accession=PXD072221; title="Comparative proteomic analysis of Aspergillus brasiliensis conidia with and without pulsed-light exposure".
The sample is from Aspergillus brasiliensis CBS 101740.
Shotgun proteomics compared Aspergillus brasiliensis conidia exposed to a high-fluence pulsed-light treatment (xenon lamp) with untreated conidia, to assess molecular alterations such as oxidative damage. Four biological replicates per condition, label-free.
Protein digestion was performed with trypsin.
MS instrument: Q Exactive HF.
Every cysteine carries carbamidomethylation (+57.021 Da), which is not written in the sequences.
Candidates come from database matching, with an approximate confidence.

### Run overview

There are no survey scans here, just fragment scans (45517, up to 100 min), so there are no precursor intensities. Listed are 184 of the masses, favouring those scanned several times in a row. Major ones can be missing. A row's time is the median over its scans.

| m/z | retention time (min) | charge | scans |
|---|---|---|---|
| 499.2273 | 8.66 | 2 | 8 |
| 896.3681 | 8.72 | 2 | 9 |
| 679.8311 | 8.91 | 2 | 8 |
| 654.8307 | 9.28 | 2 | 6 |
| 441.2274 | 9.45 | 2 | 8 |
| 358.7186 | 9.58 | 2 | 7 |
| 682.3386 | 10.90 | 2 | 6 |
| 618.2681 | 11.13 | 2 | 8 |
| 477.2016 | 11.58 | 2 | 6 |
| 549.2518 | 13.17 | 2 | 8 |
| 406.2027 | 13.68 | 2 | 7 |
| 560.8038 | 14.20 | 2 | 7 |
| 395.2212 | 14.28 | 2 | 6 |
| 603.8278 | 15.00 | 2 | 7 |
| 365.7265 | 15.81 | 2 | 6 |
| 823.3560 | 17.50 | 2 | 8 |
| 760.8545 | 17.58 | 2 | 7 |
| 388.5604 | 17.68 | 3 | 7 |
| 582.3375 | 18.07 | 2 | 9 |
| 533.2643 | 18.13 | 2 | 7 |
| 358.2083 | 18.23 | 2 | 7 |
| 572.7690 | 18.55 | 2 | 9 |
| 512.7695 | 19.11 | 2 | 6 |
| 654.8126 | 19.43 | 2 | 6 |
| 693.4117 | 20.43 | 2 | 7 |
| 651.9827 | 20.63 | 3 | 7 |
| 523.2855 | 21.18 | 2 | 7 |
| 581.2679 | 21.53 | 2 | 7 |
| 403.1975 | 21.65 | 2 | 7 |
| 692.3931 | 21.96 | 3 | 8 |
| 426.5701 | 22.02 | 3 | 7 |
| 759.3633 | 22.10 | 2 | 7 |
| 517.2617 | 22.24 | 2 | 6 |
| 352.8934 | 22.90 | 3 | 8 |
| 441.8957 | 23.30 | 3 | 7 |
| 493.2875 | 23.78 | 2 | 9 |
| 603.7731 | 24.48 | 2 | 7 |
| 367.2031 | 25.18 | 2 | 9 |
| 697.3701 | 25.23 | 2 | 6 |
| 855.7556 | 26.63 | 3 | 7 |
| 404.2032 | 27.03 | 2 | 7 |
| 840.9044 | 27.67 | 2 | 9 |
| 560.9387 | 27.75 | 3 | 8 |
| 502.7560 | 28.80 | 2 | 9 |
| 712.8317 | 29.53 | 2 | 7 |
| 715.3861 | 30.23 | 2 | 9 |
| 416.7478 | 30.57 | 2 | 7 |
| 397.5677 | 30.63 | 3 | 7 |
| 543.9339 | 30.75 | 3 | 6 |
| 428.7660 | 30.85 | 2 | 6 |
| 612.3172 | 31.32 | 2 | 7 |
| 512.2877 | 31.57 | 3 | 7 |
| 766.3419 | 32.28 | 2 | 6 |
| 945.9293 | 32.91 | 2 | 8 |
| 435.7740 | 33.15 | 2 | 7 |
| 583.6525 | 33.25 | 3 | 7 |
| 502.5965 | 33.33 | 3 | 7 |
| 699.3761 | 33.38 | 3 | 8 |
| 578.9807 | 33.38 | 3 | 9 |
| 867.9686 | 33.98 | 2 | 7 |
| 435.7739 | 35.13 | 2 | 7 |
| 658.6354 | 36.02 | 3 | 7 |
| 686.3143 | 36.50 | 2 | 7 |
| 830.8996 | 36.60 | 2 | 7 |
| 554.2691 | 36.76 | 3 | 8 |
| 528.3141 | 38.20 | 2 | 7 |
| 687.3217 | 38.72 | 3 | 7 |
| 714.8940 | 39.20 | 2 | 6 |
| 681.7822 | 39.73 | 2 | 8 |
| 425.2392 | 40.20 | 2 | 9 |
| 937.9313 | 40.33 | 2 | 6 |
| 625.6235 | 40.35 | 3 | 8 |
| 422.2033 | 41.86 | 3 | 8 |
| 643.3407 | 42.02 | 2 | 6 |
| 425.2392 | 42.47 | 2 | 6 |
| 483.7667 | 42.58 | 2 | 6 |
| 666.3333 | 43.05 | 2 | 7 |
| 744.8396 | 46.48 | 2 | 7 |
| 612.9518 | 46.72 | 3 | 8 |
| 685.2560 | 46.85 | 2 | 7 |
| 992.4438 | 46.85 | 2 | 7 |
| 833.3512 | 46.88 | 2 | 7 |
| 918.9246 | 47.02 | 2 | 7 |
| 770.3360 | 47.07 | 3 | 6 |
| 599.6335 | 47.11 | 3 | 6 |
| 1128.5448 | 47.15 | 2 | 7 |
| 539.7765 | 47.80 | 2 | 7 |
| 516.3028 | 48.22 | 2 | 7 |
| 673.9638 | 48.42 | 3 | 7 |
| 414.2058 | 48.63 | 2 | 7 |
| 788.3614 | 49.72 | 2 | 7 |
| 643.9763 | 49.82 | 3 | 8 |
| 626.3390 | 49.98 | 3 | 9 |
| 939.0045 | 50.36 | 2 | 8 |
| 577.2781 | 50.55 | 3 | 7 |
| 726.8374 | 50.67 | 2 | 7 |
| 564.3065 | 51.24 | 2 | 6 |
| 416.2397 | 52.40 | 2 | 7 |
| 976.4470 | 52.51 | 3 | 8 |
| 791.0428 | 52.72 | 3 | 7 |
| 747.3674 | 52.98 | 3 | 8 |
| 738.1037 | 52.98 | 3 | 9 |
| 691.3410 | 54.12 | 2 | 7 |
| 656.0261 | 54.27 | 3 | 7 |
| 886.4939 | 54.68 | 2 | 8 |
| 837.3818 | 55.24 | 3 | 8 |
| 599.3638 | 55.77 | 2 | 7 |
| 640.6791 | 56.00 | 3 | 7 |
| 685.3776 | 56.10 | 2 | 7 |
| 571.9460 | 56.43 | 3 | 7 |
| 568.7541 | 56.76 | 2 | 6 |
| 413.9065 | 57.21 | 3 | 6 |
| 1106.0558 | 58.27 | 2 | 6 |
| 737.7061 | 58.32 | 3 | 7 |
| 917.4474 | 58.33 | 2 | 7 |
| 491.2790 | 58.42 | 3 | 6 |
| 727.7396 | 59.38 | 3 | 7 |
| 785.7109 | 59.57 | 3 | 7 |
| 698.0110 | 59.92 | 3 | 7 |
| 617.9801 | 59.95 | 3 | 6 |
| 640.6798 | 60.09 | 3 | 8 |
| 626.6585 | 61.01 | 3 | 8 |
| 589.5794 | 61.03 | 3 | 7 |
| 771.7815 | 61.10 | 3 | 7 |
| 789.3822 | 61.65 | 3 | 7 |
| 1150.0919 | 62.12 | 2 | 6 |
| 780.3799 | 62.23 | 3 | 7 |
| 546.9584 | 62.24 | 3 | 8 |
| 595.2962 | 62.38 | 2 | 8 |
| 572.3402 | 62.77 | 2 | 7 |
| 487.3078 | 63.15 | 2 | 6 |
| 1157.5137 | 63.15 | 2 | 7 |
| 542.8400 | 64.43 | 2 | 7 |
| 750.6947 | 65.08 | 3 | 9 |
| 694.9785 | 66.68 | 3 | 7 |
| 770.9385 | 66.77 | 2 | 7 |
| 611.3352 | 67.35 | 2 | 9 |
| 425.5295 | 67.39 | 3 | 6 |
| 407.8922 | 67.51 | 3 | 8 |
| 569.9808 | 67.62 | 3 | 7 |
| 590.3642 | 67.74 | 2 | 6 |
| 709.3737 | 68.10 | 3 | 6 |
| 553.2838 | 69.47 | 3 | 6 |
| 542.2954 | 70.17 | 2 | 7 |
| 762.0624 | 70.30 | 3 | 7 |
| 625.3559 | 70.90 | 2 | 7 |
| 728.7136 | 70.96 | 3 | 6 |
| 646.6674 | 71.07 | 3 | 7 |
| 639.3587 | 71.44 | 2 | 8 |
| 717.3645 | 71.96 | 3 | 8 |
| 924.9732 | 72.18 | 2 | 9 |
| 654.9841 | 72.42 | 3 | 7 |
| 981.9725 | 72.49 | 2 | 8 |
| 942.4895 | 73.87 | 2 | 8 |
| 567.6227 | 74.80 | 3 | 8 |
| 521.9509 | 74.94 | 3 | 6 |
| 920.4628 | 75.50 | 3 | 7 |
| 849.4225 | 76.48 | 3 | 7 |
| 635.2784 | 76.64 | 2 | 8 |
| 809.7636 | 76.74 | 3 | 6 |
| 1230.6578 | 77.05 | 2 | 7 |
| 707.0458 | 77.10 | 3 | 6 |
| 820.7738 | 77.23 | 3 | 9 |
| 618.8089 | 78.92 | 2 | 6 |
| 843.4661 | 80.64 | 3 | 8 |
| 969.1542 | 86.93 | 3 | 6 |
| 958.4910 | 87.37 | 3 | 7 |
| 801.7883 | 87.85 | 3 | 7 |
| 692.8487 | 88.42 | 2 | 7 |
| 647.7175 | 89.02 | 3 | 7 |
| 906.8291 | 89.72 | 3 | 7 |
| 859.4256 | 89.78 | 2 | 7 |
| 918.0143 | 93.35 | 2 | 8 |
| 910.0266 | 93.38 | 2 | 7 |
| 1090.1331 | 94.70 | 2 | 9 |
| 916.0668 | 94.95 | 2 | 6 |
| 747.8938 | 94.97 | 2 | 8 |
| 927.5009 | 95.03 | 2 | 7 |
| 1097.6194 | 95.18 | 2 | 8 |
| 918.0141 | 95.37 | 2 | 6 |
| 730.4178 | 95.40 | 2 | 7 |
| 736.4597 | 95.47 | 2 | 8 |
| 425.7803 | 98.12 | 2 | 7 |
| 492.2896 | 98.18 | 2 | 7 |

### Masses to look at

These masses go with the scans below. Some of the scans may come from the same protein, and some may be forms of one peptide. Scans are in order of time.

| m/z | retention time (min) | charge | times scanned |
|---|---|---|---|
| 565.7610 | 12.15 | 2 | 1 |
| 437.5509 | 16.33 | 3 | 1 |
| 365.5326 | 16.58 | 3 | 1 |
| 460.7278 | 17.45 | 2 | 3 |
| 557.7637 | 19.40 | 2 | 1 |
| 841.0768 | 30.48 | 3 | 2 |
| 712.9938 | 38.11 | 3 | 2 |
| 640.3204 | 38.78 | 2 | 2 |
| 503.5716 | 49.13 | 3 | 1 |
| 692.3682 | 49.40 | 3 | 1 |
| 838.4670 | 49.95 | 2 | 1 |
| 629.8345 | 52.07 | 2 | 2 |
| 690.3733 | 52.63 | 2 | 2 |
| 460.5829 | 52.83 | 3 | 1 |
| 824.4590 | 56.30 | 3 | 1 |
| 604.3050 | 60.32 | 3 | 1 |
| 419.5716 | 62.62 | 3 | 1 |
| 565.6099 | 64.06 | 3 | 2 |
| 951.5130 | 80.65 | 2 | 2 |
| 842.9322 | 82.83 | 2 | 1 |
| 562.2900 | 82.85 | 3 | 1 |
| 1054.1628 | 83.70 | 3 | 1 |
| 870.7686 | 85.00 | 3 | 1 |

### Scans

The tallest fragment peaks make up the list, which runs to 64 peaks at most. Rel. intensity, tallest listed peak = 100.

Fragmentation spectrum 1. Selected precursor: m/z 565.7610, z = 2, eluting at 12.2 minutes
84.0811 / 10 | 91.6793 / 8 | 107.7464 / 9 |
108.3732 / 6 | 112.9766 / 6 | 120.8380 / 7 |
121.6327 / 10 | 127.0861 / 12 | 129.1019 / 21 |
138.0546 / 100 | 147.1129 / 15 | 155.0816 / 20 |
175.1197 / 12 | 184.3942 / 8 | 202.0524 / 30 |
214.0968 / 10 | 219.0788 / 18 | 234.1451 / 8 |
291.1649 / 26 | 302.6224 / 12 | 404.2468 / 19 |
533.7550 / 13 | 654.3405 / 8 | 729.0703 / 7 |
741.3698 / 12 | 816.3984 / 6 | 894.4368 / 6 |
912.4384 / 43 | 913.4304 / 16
Matches:
* AM(+15.99)GNSSYLGSK (99%)
From: mitochondrial processing peptidase (ASPBRDRAFT_52481, A0A1L9URW4)
Ions assigned: 147.11: y1; 234.15: y2; 291.16: y3; 404.25: y4; 654.34: y6; 741.37: y7; 912.44: y9; 219.08: b2; 129.10: y1-H2O; 894.44: y9-H2O; 155.08: b2-CH4SO; 84.08: immonium K-NH3

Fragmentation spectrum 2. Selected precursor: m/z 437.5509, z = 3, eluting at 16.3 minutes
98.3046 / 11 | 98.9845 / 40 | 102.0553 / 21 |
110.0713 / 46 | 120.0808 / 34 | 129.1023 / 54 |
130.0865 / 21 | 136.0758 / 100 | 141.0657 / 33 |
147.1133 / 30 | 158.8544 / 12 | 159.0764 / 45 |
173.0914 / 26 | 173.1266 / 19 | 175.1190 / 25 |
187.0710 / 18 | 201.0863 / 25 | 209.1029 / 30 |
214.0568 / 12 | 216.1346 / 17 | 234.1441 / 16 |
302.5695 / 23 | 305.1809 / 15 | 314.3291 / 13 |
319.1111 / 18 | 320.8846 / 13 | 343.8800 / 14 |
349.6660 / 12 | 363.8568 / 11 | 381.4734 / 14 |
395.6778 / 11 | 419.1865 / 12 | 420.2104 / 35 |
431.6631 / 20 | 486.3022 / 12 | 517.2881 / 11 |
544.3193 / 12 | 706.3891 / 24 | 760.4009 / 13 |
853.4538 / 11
Matches:
* GEAEAFGYNKPK (90%)
From: 2-oxoglutarate dehydrogenase, mitochondrial (ASPBRDRAFT_43970, A0A1L9UH99)
Ions assigned: 147.11: y1; 486.30: y4; 706.39: y6; 853.45: y7; 187.07: b2; 129.10: y1-H2O; 130.09: y1-NH3; 159.08: a2; 102.06: immonium E; 120.08: immonium F; 136.08: immonium Y

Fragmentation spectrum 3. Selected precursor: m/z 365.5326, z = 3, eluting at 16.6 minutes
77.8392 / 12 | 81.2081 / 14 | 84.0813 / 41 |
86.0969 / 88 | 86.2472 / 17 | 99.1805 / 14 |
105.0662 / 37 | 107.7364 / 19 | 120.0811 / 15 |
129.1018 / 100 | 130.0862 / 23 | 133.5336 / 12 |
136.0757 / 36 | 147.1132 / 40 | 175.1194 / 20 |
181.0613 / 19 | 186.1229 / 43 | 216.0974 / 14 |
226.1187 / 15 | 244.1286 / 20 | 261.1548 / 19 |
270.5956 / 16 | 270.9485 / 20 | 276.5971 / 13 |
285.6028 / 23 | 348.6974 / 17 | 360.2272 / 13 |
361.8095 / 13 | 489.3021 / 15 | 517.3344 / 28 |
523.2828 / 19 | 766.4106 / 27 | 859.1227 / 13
Matches:
* SQLDKYVNK (99%)
From: 2-oxoglutarate dehydrogenase, mitochondrial (ASPBRDRAFT_43970, A0A1L9UH99)
Ions assigned: 147.11: y1; 261.15: y2; 360.23: y3; 523.28: y4; 766.41: y6; 216.10: b2; 129.10: y1-H2O; 130.09: y1-NH3; 244.13: y2-NH3; 84.08: immonium K-NH3; 86.10: immonium L/I; 136.08: immonium Y

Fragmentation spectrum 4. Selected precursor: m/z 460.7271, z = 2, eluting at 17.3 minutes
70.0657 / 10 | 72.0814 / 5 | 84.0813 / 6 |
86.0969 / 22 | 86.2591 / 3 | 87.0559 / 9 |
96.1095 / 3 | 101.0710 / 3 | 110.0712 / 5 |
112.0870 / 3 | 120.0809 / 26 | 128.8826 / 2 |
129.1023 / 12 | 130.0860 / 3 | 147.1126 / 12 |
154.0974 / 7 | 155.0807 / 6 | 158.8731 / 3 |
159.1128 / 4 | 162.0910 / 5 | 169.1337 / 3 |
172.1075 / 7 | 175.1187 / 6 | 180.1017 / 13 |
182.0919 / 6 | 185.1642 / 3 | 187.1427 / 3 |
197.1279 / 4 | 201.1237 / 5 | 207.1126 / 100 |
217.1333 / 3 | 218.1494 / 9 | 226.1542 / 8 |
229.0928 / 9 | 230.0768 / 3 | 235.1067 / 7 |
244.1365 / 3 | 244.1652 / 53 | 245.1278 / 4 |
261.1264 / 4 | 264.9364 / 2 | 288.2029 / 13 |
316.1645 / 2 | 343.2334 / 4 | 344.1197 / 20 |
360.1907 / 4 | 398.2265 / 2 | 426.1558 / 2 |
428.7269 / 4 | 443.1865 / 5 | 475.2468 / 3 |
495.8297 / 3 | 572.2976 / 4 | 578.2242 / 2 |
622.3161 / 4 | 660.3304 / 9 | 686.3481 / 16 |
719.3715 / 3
Matches:
* SFNNDVPK (98%)
From: mitochondrial processing peptidase (ASPBRDRAFT_52481, A0A1L9URW4)
Ions assigned: 147.11: y1; 244.17: y2; 343.23: y3; 572.30: y5; 686.35: y6; 235.11: b2; 578.22: b5; 129.10: y1-H2O; 130.09: y1-NH3; 226.15: y2-H2O; 207.11: a2; 169.13: int. VP-CO; 197.13: int. VP; 229.09: int. NN; 230.08: int. ND; 344.12: int. NND; 443.19: int. NNDV; 70.07: immonium P; 72.08: immonium V; 84.08: immonium K-NH3; 87.06: immonium N; 120.08: immonium F

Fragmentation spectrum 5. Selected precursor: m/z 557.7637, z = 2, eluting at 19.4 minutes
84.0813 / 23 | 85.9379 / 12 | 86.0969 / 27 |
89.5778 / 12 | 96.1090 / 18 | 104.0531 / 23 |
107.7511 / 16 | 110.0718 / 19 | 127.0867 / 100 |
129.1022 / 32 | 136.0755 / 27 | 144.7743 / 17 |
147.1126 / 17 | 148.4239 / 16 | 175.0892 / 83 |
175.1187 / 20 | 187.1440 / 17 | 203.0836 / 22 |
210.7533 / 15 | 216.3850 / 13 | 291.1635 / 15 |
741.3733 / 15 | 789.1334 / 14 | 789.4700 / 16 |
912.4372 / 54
Relative to scan 1, this peptide measures about 15.99 Da lighter. The peaks in common include that scan's y1, y3, y7 and y9. Moved by the same mass: scan 1's b2 to 203.08.
Matches:
* AMGNSSYLGSK (90%)
From: mitochondrial processing peptidase (ASPBRDRAFT_52481, A0A1L9URW4)
Ions assigned: 147.11: y1; 291.16: y3; 741.37: y7; 912.44: y9; 203.08: b2; 129.10: y1-H2O; 175.09: a2; 84.08: immonium K-NH3; 86.10: immonium L/I; 104.05: immonium M; 136.08: immonium Y

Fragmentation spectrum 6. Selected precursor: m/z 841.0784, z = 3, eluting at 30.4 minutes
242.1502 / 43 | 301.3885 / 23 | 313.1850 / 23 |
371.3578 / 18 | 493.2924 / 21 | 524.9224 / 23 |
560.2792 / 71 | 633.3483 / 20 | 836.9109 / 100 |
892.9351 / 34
Matches:
* LQAFM(+15.99)NQPAGGNADTSTLKPSNSR (60%)
* something else (40%)
From: Splicing factor U2AF subunit (ASPBRDRAFT_42089, A0A1L9UL63), if the peptide is right
Ions assigned: 560.28: y5; 836.91: y17(2+); 242.15: b2; 313.19: b3

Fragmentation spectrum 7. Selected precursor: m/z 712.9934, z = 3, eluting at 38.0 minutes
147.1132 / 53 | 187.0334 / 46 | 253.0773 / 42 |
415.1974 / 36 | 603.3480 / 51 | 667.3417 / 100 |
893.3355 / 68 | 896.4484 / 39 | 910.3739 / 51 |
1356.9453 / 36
Matches:
* QGHNETDQPSFTQPLM(+15.99)YK (60%)
* something else (40%)
From: 2-oxoglutarate dehydrogenase, mitochondrial (ASPBRDRAFT_43970, A0A1L9UH99), if the peptide is right
Ions assigned: 147.11: y1; 667.34: y5; 896.45: y7; 910.37: b8; 603.35: y5-CH4SO; 893.34: b8-NH3

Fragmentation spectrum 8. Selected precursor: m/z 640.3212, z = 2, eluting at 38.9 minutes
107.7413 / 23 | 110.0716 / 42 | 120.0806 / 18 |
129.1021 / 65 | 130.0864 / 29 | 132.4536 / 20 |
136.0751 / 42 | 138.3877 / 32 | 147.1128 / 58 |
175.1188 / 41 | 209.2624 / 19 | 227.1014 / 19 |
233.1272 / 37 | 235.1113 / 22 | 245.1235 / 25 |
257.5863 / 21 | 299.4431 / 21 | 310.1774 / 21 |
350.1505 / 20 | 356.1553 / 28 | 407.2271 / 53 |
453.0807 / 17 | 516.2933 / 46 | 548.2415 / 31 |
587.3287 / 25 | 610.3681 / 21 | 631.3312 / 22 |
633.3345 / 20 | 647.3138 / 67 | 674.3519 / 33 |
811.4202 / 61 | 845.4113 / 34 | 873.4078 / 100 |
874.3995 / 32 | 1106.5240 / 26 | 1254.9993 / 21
Matches:
* DRFEVPEPYK (99%)
From: 2-oxoglutarate dehydrogenase, mitochondrial (ASPBRDRAFT_43970, A0A1L9UH99)
Ions assigned: 147.11: y1; 310.18: y2; 407.23: y3; 633.33: y5; 548.24: b4; 647.31: b5; 873.41: b7; 129.10: y1-H2O; 130.09: y1-NH3; 845.41: a7; 120.08: immonium F; 136.08: immonium Y

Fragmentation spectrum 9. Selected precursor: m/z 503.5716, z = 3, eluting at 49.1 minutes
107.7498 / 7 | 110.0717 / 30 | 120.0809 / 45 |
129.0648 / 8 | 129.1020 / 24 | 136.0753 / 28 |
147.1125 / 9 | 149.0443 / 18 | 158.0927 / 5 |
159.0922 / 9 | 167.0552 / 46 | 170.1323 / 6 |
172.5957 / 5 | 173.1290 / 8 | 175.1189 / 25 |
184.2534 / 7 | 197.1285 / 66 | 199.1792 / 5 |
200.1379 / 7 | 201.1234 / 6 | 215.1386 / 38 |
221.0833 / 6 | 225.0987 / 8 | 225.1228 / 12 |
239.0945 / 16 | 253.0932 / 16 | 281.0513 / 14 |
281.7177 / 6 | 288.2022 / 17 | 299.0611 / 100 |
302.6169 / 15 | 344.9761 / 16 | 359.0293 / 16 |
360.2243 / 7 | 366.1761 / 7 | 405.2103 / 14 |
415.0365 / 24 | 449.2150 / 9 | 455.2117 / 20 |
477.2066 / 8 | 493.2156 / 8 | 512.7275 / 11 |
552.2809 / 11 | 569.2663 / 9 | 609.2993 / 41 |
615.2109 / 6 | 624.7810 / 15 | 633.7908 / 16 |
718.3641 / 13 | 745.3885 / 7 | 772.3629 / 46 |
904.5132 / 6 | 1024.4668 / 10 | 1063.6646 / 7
Matches:
* ELELDHYGFTER (99%)
From: 2-oxoglutarate dehydrogenase, mitochondrial (ASPBRDRAFT_43970, A0A1L9UH99)
Ions assigned: 175.12: y1; 405.21: y3; 552.28: y4; 609.30: y5; 772.36: y6; 455.21: y7(2+); 512.73: y8(2+); 569.27: y9(2+); 633.79: y10(2+); 158.09: y1-NH3; 624.78: y10-H2O(2+); 225.12: b2-H2O; 215.14: a2; 225.10: int. DH-CO; 253.09: int. DH; 366.18: int. LDH; 110.07: immonium H; 120.08: immonium F; 136.08: immonium Y

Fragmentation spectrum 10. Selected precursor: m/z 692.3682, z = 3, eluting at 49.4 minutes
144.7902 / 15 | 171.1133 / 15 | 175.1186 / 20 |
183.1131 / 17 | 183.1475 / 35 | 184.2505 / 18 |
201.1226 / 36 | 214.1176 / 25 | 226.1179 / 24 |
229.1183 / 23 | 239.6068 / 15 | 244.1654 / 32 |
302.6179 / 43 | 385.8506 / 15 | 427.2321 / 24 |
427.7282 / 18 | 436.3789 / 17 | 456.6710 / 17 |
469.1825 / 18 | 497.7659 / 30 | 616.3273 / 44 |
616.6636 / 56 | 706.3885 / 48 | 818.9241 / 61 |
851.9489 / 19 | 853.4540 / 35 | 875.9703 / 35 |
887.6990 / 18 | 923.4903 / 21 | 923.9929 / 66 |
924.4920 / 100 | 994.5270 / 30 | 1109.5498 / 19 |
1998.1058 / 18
Matches:
* IDPLGIRGEAEAFGYNKPK (90%)
From: 2-oxoglutarate dehydrogenase, mitochondrial (ASPBRDRAFT_43970, A0A1L9UH99)
Ions assigned: 244.17: y2; 706.39: y6; 853.45: y7; 427.23: y7(2+); 924.49: y8; 818.92: y15(2+); 923.99: y17(2+); 616.33: y17(3+); 229.12: b2; 201.12: a2; 171.11: int. LG; 616.66: y17(3+) M+1

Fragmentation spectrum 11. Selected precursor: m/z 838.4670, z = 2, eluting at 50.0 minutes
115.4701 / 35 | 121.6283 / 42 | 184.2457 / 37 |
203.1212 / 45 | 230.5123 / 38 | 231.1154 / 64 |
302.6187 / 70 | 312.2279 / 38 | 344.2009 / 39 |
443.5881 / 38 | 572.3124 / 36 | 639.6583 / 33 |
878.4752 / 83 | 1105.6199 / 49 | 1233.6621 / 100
Matches:
* MVLVGAGGIPHEQLVR (90%)
From: mitochondrial processing peptidase (ASPBRDRAFT_52481, A0A1L9URW4)
Ions assigned: 878.48: y7; 1105.62: y10; 1233.66: y12; 231.12: b2; 344.20: b3; 572.31: b12-H2O(2+); 203.12: a2; 312.23: int. VLV

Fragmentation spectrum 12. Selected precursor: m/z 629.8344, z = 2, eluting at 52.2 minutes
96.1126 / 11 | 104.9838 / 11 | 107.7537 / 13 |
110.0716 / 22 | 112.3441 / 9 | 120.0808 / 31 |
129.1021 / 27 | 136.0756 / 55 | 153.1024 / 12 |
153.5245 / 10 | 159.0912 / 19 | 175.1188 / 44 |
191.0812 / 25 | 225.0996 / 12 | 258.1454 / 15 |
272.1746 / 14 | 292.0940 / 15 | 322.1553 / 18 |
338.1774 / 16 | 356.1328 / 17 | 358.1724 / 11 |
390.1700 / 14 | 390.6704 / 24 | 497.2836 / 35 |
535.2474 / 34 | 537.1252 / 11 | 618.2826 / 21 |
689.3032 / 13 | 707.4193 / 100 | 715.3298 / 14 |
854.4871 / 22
Matches:
* LSGM(+15.99)FPLPGAPR (99%)
From: Splicing factor U2AF subunit (ASPBRDRAFT_42089, A0A1L9UL63)
Ions assigned: 175.12: y1; 272.17: y2; 497.28: y5; 707.42: y7; 854.49: y8; 258.15: b3; 292.09: int. SGM(+15.99); 120.08: immonium F

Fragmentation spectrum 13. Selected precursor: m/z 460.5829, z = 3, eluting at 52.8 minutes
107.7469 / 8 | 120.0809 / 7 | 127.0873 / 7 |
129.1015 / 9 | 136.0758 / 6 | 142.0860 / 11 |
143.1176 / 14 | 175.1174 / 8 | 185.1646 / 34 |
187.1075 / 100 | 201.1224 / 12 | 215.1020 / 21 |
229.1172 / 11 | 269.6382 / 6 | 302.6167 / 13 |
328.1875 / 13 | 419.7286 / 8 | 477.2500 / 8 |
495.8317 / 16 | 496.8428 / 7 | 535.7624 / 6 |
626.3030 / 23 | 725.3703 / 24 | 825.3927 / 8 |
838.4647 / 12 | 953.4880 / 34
Matches:
* DVVIDIVCYRK (99%)
From: 2-oxoglutarate dehydrogenase, mitochondrial (ASPBRDRAFT_43970, A0A1L9UH99)
Ions assigned: 626.30: y4; 725.37: y5; 838.46: y6; 419.73: y6(2+); 953.49: y7; 477.25: y7(2+); 215.10: b2; 129.10: y1-H2O; 187.11: a2; 201.12: int. ID-CO; 229.12: int. ID; 328.19: int. VID; 136.08: immonium Y

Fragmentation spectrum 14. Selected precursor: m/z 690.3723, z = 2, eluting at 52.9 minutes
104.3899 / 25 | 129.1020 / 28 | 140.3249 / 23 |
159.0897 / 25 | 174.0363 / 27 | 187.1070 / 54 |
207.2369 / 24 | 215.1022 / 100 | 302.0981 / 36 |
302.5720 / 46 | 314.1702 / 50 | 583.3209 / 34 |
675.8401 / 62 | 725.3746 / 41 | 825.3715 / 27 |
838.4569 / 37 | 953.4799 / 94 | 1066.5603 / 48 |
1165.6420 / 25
The same neutral mass as scan 13, in a different charge state and at about the same time. Recurring here: that scan's b2, y5, y6 and y7.
Matches:
* DVVIDIVCYRK (99%)
From: 2-oxoglutarate dehydrogenase, mitochondrial (ASPBRDRAFT_43970, A0A1L9UH99)
Ions assigned: 725.37: y5; 838.46: y6; 953.48: y7; 1066.56: y8; 1165.64: y9; 583.32: y9(2+); 215.10: b2; 314.17: b3; 129.10: y1-H2O; 187.11: a2

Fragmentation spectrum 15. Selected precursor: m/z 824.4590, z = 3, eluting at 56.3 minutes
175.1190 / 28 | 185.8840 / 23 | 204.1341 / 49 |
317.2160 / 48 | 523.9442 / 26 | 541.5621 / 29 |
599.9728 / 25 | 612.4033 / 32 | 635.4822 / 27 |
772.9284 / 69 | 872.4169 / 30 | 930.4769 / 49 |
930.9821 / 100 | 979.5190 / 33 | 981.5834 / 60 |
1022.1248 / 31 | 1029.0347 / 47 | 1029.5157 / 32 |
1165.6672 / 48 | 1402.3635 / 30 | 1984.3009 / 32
Matches:
* RVQLSLVANPSHLEAEDPVVLGK (90%)
From: 2-oxoglutarate dehydrogenase, mitochondrial (ASPBRDRAFT_43970, A0A1L9UH99)
Ions assigned: 204.13: y2; 317.22: y3; 612.40: y6; 981.58: b9; 1165.67: b11; 772.93: b14(2+); 930.48: b17(2+); 979.52: y19-NH3(2+); 930.98: b17(2+) M+1

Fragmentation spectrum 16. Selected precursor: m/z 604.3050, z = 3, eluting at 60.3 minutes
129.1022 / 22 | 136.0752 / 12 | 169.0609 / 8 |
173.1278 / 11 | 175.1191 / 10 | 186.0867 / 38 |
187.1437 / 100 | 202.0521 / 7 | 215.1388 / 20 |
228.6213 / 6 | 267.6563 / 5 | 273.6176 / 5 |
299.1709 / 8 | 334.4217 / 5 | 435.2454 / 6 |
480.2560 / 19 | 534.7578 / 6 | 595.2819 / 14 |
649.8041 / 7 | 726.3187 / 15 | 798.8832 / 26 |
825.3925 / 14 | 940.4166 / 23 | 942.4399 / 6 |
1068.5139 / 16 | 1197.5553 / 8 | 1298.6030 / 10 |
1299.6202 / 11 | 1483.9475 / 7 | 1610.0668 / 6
Matches:
* TIGQITEKDVMDFASR (99%)
From: mitochondrial processing peptidase (ASPBRDRAFT_52481, A0A1L9URW4)
Ions assigned: 175.12: y1; 480.26: y4; 595.28: y5; 726.32: y6; 825.39: y7; 940.42: y8; 1068.51: y9; 534.76: y9(2+); 1197.56: y10; 1298.60: y11; 649.80: y11(2+); 798.88: y14(2+); 215.14: b2; 187.14: a2; 186.09: int. GQ; 299.17: int. IGQ

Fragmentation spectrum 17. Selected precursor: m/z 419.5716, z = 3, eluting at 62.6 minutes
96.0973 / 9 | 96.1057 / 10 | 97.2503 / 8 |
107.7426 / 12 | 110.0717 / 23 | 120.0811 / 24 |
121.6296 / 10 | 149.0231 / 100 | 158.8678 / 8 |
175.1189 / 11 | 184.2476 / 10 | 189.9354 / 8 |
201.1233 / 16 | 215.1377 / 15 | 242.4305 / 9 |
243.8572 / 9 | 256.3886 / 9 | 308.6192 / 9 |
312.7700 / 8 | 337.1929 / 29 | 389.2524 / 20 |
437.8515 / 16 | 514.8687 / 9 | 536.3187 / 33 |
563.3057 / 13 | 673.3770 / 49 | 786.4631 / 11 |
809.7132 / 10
Matches:
* LEDLIHFTLR (99%)
From: mitochondrial processing peptidase (ASPBRDRAFT_52481, A0A1L9URW4)
Ions assigned: 175.12: y1; 389.25: y3; 536.32: y4; 673.38: y5; 337.19: y5(2+); 786.46: y6; 563.31: y9-H2O(2+); 215.14: a2; 110.07: immonium H; 120.08: immonium F

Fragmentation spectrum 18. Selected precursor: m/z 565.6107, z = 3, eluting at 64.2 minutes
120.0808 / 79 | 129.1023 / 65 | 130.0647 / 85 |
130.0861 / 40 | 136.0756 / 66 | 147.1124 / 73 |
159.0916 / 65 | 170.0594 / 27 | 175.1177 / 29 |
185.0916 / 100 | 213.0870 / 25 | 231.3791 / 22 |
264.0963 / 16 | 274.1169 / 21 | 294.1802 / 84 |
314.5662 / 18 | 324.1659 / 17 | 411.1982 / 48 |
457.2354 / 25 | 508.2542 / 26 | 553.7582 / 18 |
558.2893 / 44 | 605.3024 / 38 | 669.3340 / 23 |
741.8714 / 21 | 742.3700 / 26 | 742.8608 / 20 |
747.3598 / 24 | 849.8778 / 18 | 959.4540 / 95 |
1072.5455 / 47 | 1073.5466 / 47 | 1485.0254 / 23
Matches:
* DPSSVHISWQTYFK (99%)
From: 2-oxoglutarate dehydrogenase, mitochondrial (ASPBRDRAFT_43970, A0A1L9UH99)
Ions assigned: 147.11: y1; 294.18: y2; 457.24: y3; 558.29: y4; 959.45: y7; 1072.55: y8; 605.30: y9(2+); 741.87: y12(2+); 213.09: b2; 129.10: y1-H2O; 130.09: y1-NH3; 669.33: y5-NH3; 185.09: a2; 274.12: int. SW; 324.17: int. SVH; 411.20: int. SSVH; 120.08: immonium F; 136.08: immonium Y; 159.09: immonium W; 742.37: y12(2+) M+1; 1073.55: y8 M+1

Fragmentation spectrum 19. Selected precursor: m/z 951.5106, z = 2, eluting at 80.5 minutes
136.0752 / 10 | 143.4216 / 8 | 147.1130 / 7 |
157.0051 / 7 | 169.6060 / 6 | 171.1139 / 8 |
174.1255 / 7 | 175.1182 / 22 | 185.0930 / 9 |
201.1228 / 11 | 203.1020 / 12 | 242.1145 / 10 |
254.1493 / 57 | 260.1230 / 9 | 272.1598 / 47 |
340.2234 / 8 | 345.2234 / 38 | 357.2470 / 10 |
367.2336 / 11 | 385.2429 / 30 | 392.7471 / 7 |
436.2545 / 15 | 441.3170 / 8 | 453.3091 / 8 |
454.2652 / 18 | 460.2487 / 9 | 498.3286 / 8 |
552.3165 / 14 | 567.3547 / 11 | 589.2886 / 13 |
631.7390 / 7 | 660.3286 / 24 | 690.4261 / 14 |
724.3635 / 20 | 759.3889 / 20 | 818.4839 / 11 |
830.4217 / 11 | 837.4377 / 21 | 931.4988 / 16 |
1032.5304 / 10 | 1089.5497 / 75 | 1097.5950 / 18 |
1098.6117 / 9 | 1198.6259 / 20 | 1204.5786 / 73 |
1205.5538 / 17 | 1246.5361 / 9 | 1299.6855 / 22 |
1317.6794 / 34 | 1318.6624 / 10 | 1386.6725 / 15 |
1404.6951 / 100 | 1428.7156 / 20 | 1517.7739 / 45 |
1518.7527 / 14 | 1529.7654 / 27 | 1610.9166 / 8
Matches:
* ASILLSLDGTTAVAEDIGR (99%)
From: mitochondrial processing peptidase (ASPBRDRAFT_52481, A0A1L9URW4)
Ions assigned: 175.12: y1; 345.22: y3; 460.25: y4; 589.29: y5; 660.33: y6; 759.39: y7; 1032.53: y10; 1089.55: y11; 1204.58: y12; 1404.70: y14; 1517.77: y15; 272.16: b3; 385.24: b4; 498.33: b5; 1386.67: y14-H2O; 254.15: b3-H2O; 367.23: b4-H2O; 567.35: b6-H2O; 357.25: a4; 171.11: int. AV; 185.09: int. TT-H2O; 201.12: int. SI; 203.10: int. TT; 242.11: int. GTT-H2O; 260.12: int. GTT

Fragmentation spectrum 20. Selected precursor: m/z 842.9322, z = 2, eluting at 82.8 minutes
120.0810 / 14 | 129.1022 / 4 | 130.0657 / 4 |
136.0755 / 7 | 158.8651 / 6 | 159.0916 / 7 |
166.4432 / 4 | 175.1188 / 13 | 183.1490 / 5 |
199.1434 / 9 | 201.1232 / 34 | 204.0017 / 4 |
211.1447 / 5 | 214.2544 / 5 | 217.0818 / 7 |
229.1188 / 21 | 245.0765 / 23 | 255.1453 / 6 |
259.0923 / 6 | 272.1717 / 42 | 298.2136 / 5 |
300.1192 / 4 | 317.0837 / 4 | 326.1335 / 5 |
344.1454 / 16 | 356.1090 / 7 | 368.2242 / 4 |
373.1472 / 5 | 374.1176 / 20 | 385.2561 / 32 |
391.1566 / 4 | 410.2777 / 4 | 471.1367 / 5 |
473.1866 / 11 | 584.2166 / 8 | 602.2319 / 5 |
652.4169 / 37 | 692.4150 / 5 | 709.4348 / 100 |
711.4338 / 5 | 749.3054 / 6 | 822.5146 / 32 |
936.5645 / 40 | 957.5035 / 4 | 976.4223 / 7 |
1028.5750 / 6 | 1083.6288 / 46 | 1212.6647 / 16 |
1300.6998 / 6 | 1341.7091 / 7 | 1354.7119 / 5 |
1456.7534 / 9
Matches:
* DLDEEFNLGPGILPR (99%)
From: 2-oxoglutarate dehydrogenase, mitochondrial (ASPBRDRAFT_43970, A0A1L9UH99)
Ions assigned: 175.12: y1; 272.17: y2; 385.26: y3; 652.42: y6; 709.43: y7; 822.51: y8; 936.56: y9; 1083.63: y10; 1212.66: y11; 1341.71: y12; 1456.75: y13; 229.12: b2; 344.15: b3; 473.19: b4; 602.23: b5; 749.31: b6; 976.42: b8; 255.15: y2-NH3; 368.22: y3-NH3; 692.42: y7-NH3; 326.13: b3-H2O; 584.22: b5-H2O; 201.12: a2; 183.15: int. LP-CO; 211.14: int. LP; 217.08: int. DE-CO; 245.08: int. DE; 259.09: int. EE; 356.11: int. DEE-H2O; 374.12: int. DEE; 120.08: immonium F

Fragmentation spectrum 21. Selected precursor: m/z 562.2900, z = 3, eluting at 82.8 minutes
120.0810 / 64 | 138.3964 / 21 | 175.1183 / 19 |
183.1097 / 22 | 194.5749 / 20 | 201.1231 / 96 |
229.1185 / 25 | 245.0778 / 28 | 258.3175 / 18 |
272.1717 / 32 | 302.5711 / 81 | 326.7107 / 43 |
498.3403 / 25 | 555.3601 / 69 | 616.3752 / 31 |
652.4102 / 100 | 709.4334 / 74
The same neutral mass as scan 20, in a different charge state and at about the same time. Recurring here: scan 20's b2, y1, y2, y6 and y7.
Matches:
* DLDEEFNLGPGILPR (99%)
From: 2-oxoglutarate dehydrogenase, mitochondrial (ASPBRDRAFT_43970, A0A1L9UH99)
Ions assigned: 175.12: y1; 272.17: y2; 498.34: y4; 555.36: y5; 652.41: y6; 326.71: y6(2+); 709.43: y7; 229.12: b2; 201.12: a2; 245.08: int. DE; 120.08: immonium F

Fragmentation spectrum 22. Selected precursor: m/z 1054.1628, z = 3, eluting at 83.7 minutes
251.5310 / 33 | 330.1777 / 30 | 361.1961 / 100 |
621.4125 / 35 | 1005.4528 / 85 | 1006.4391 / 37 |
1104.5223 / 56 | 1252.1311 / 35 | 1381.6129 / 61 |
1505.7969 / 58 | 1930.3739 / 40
Matches:
* SIDAPVFHVNADDVEAVNYVCQVAADWR (60%)
* something else (40%)
From: 2-oxoglutarate dehydrogenase, mitochondrial (ASPBRDRAFT_43970, A0A1L9UH99), if the peptide is right
Ions assigned: 361.20: y2; 1005.45: y8; 1104.52: y9; 1381.61: b13

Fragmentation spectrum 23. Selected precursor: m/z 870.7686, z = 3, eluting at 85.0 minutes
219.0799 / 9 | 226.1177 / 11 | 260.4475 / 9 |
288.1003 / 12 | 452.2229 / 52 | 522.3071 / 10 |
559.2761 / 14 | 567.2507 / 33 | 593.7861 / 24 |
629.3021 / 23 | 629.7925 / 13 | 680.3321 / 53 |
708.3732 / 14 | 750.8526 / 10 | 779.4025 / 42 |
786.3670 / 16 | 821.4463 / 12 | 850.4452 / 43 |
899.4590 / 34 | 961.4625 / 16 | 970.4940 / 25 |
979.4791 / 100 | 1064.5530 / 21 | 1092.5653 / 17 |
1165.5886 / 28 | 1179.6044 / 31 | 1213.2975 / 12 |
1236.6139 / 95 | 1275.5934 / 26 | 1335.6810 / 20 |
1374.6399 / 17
Matches:
* KLWDQDIAM(+15.99)SAVGSIEAVLDYNR (99%)
From: mitochondrial processing peptidase (ASPBRDRAFT_52481, A0A1L9URW4)
Ions assigned: 452.22: y3; 567.25: y4; 680.33: y5; 779.40: y6; 850.45: y7; 979.48: y8; 1092.57: y9; 1179.60: y10; 1236.61: y11; 1335.68: y12; 786.37: b6; 899.46: b7; 970.49: b8; 559.28: b9(2+); 1275.59: b11; 961.46: y8-H2O; 593.79: b10-H2O(2+); 629.30: b11-H2O(2+); 629.79: b11-NH3(2+); 750.85: b14-H2O(2+); 219.08: int. AM(+15.99)

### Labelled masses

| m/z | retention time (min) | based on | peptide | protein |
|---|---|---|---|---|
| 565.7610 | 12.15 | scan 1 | AM(+15.99)GNSSYLGSK | mitochondrial processing peptidase (A0A1L9URW4) |
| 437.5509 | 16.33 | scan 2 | GEAEAFGYNKPK | 2-oxoglutarate dehydrogenase, mitochondrial (A0A1L9UH99) |
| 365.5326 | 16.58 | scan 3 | SQLDKYVNK | 2-oxoglutarate dehydrogenase, mitochondrial (A0A1L9UH99) |
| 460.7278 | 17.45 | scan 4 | SFNNDVPK | mitochondrial processing peptidase (A0A1L9URW4) |
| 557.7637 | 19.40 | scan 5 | AMGNSSYLGSK | mitochondrial processing peptidase (A0A1L9URW4) |
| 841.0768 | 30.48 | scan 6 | LQAFM(+15.99)NQPAGGNADTSTLKPSNSR (uncertain) | Splicing factor U2AF subunit (A0A1L9UL63), if the peptide is right |
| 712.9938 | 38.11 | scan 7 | QGHNETDQPSFTQPLM(+15.99)YK (uncertain) | 2-oxoglutarate dehydrogenase, mitochondrial (A0A1L9UH99), if the peptide is right |
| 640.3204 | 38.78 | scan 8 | DRFEVPEPYK | 2-oxoglutarate dehydrogenase, mitochondrial (A0A1L9UH99) |
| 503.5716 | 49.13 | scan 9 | ELELDHYGFTER | 2-oxoglutarate dehydrogenase, mitochondrial (A0A1L9UH99) |
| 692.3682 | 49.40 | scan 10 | IDPLGIRGEAEAFGYNKPK | 2-oxoglutarate dehydrogenase, mitochondrial (A0A1L9UH99) |
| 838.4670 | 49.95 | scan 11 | MVLVGAGGIPHEQLVR | mitochondrial processing peptidase (A0A1L9URW4) |
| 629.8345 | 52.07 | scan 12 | LSGM(+15.99)FPLPGAPR | Splicing factor U2AF subunit (A0A1L9UL63) |
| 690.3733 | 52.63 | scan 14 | DVVIDIVCYRK | 2-oxoglutarate dehydrogenase, mitochondrial (A0A1L9UH99) |
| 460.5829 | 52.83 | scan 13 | DVVIDIVCYRK | 2-oxoglutarate dehydrogenase, mitochondrial (A0A1L9UH99) |
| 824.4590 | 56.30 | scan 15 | RVQLSLVANPSHLEAEDPVVLGK | 2-oxoglutarate dehydrogenase, mitochondrial (A0A1L9UH99) |
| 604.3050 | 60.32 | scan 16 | TIGQITEKDVMDFASR | mitochondrial processing peptidase (A0A1L9URW4) |
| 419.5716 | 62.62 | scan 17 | LEDLIHFTLR | mitochondrial processing peptidase (A0A1L9URW4) |
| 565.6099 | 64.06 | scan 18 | DPSSVHISWQTYFK | 2-oxoglutarate dehydrogenase, mitochondrial (A0A1L9UH99) |
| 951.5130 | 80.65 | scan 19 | ASILLSLDGTTAVAEDIGR | mitochondrial processing peptidase (A0A1L9URW4) |
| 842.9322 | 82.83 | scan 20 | DLDEEFNLGPGILPR | 2-oxoglutarate dehydrogenase, mitochondrial (A0A1L9UH99) |
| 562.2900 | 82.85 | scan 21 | DLDEEFNLGPGILPR | 2-oxoglutarate dehydrogenase, mitochondrial (A0A1L9UH99) |
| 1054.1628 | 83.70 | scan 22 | SIDAPVFHVNADDVEAVNYVCQVAADWR (uncertain) | 2-oxoglutarate dehydrogenase, mitochondrial (A0A1L9UH99), if the peptide is right |
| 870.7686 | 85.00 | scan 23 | KLWDQDIAM(+15.99)SAVGSIEAVLDYNR | mitochondrial processing peptidase (A0A1L9URW4) |

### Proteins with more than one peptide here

- Scans 1, 4, 5, 11, 16, 17, 19 and 23: 7 peptides of mitochondrial processing peptidase (ASPBRDRAFT_52481, A0A1L9URW4). These scans cover residues 443-450, 537-552, 630-640, 679-688, 711-729 and 746-784 of its 794 residues.
- Scans 2, 3, 8, 9, 10, 13, 14, 15, 18, 20 and 21: 9 peptides of 2-oxoglutarate dehydrogenase, mitochondrial (ASPBRDRAFT_43970, A0A1L9UH99). These scans cover residues 93-106, 173-218, 262-271, 390-412, 526-536 and 561-569 of its 1053 residues. Scans 7 and 22 may belong here too.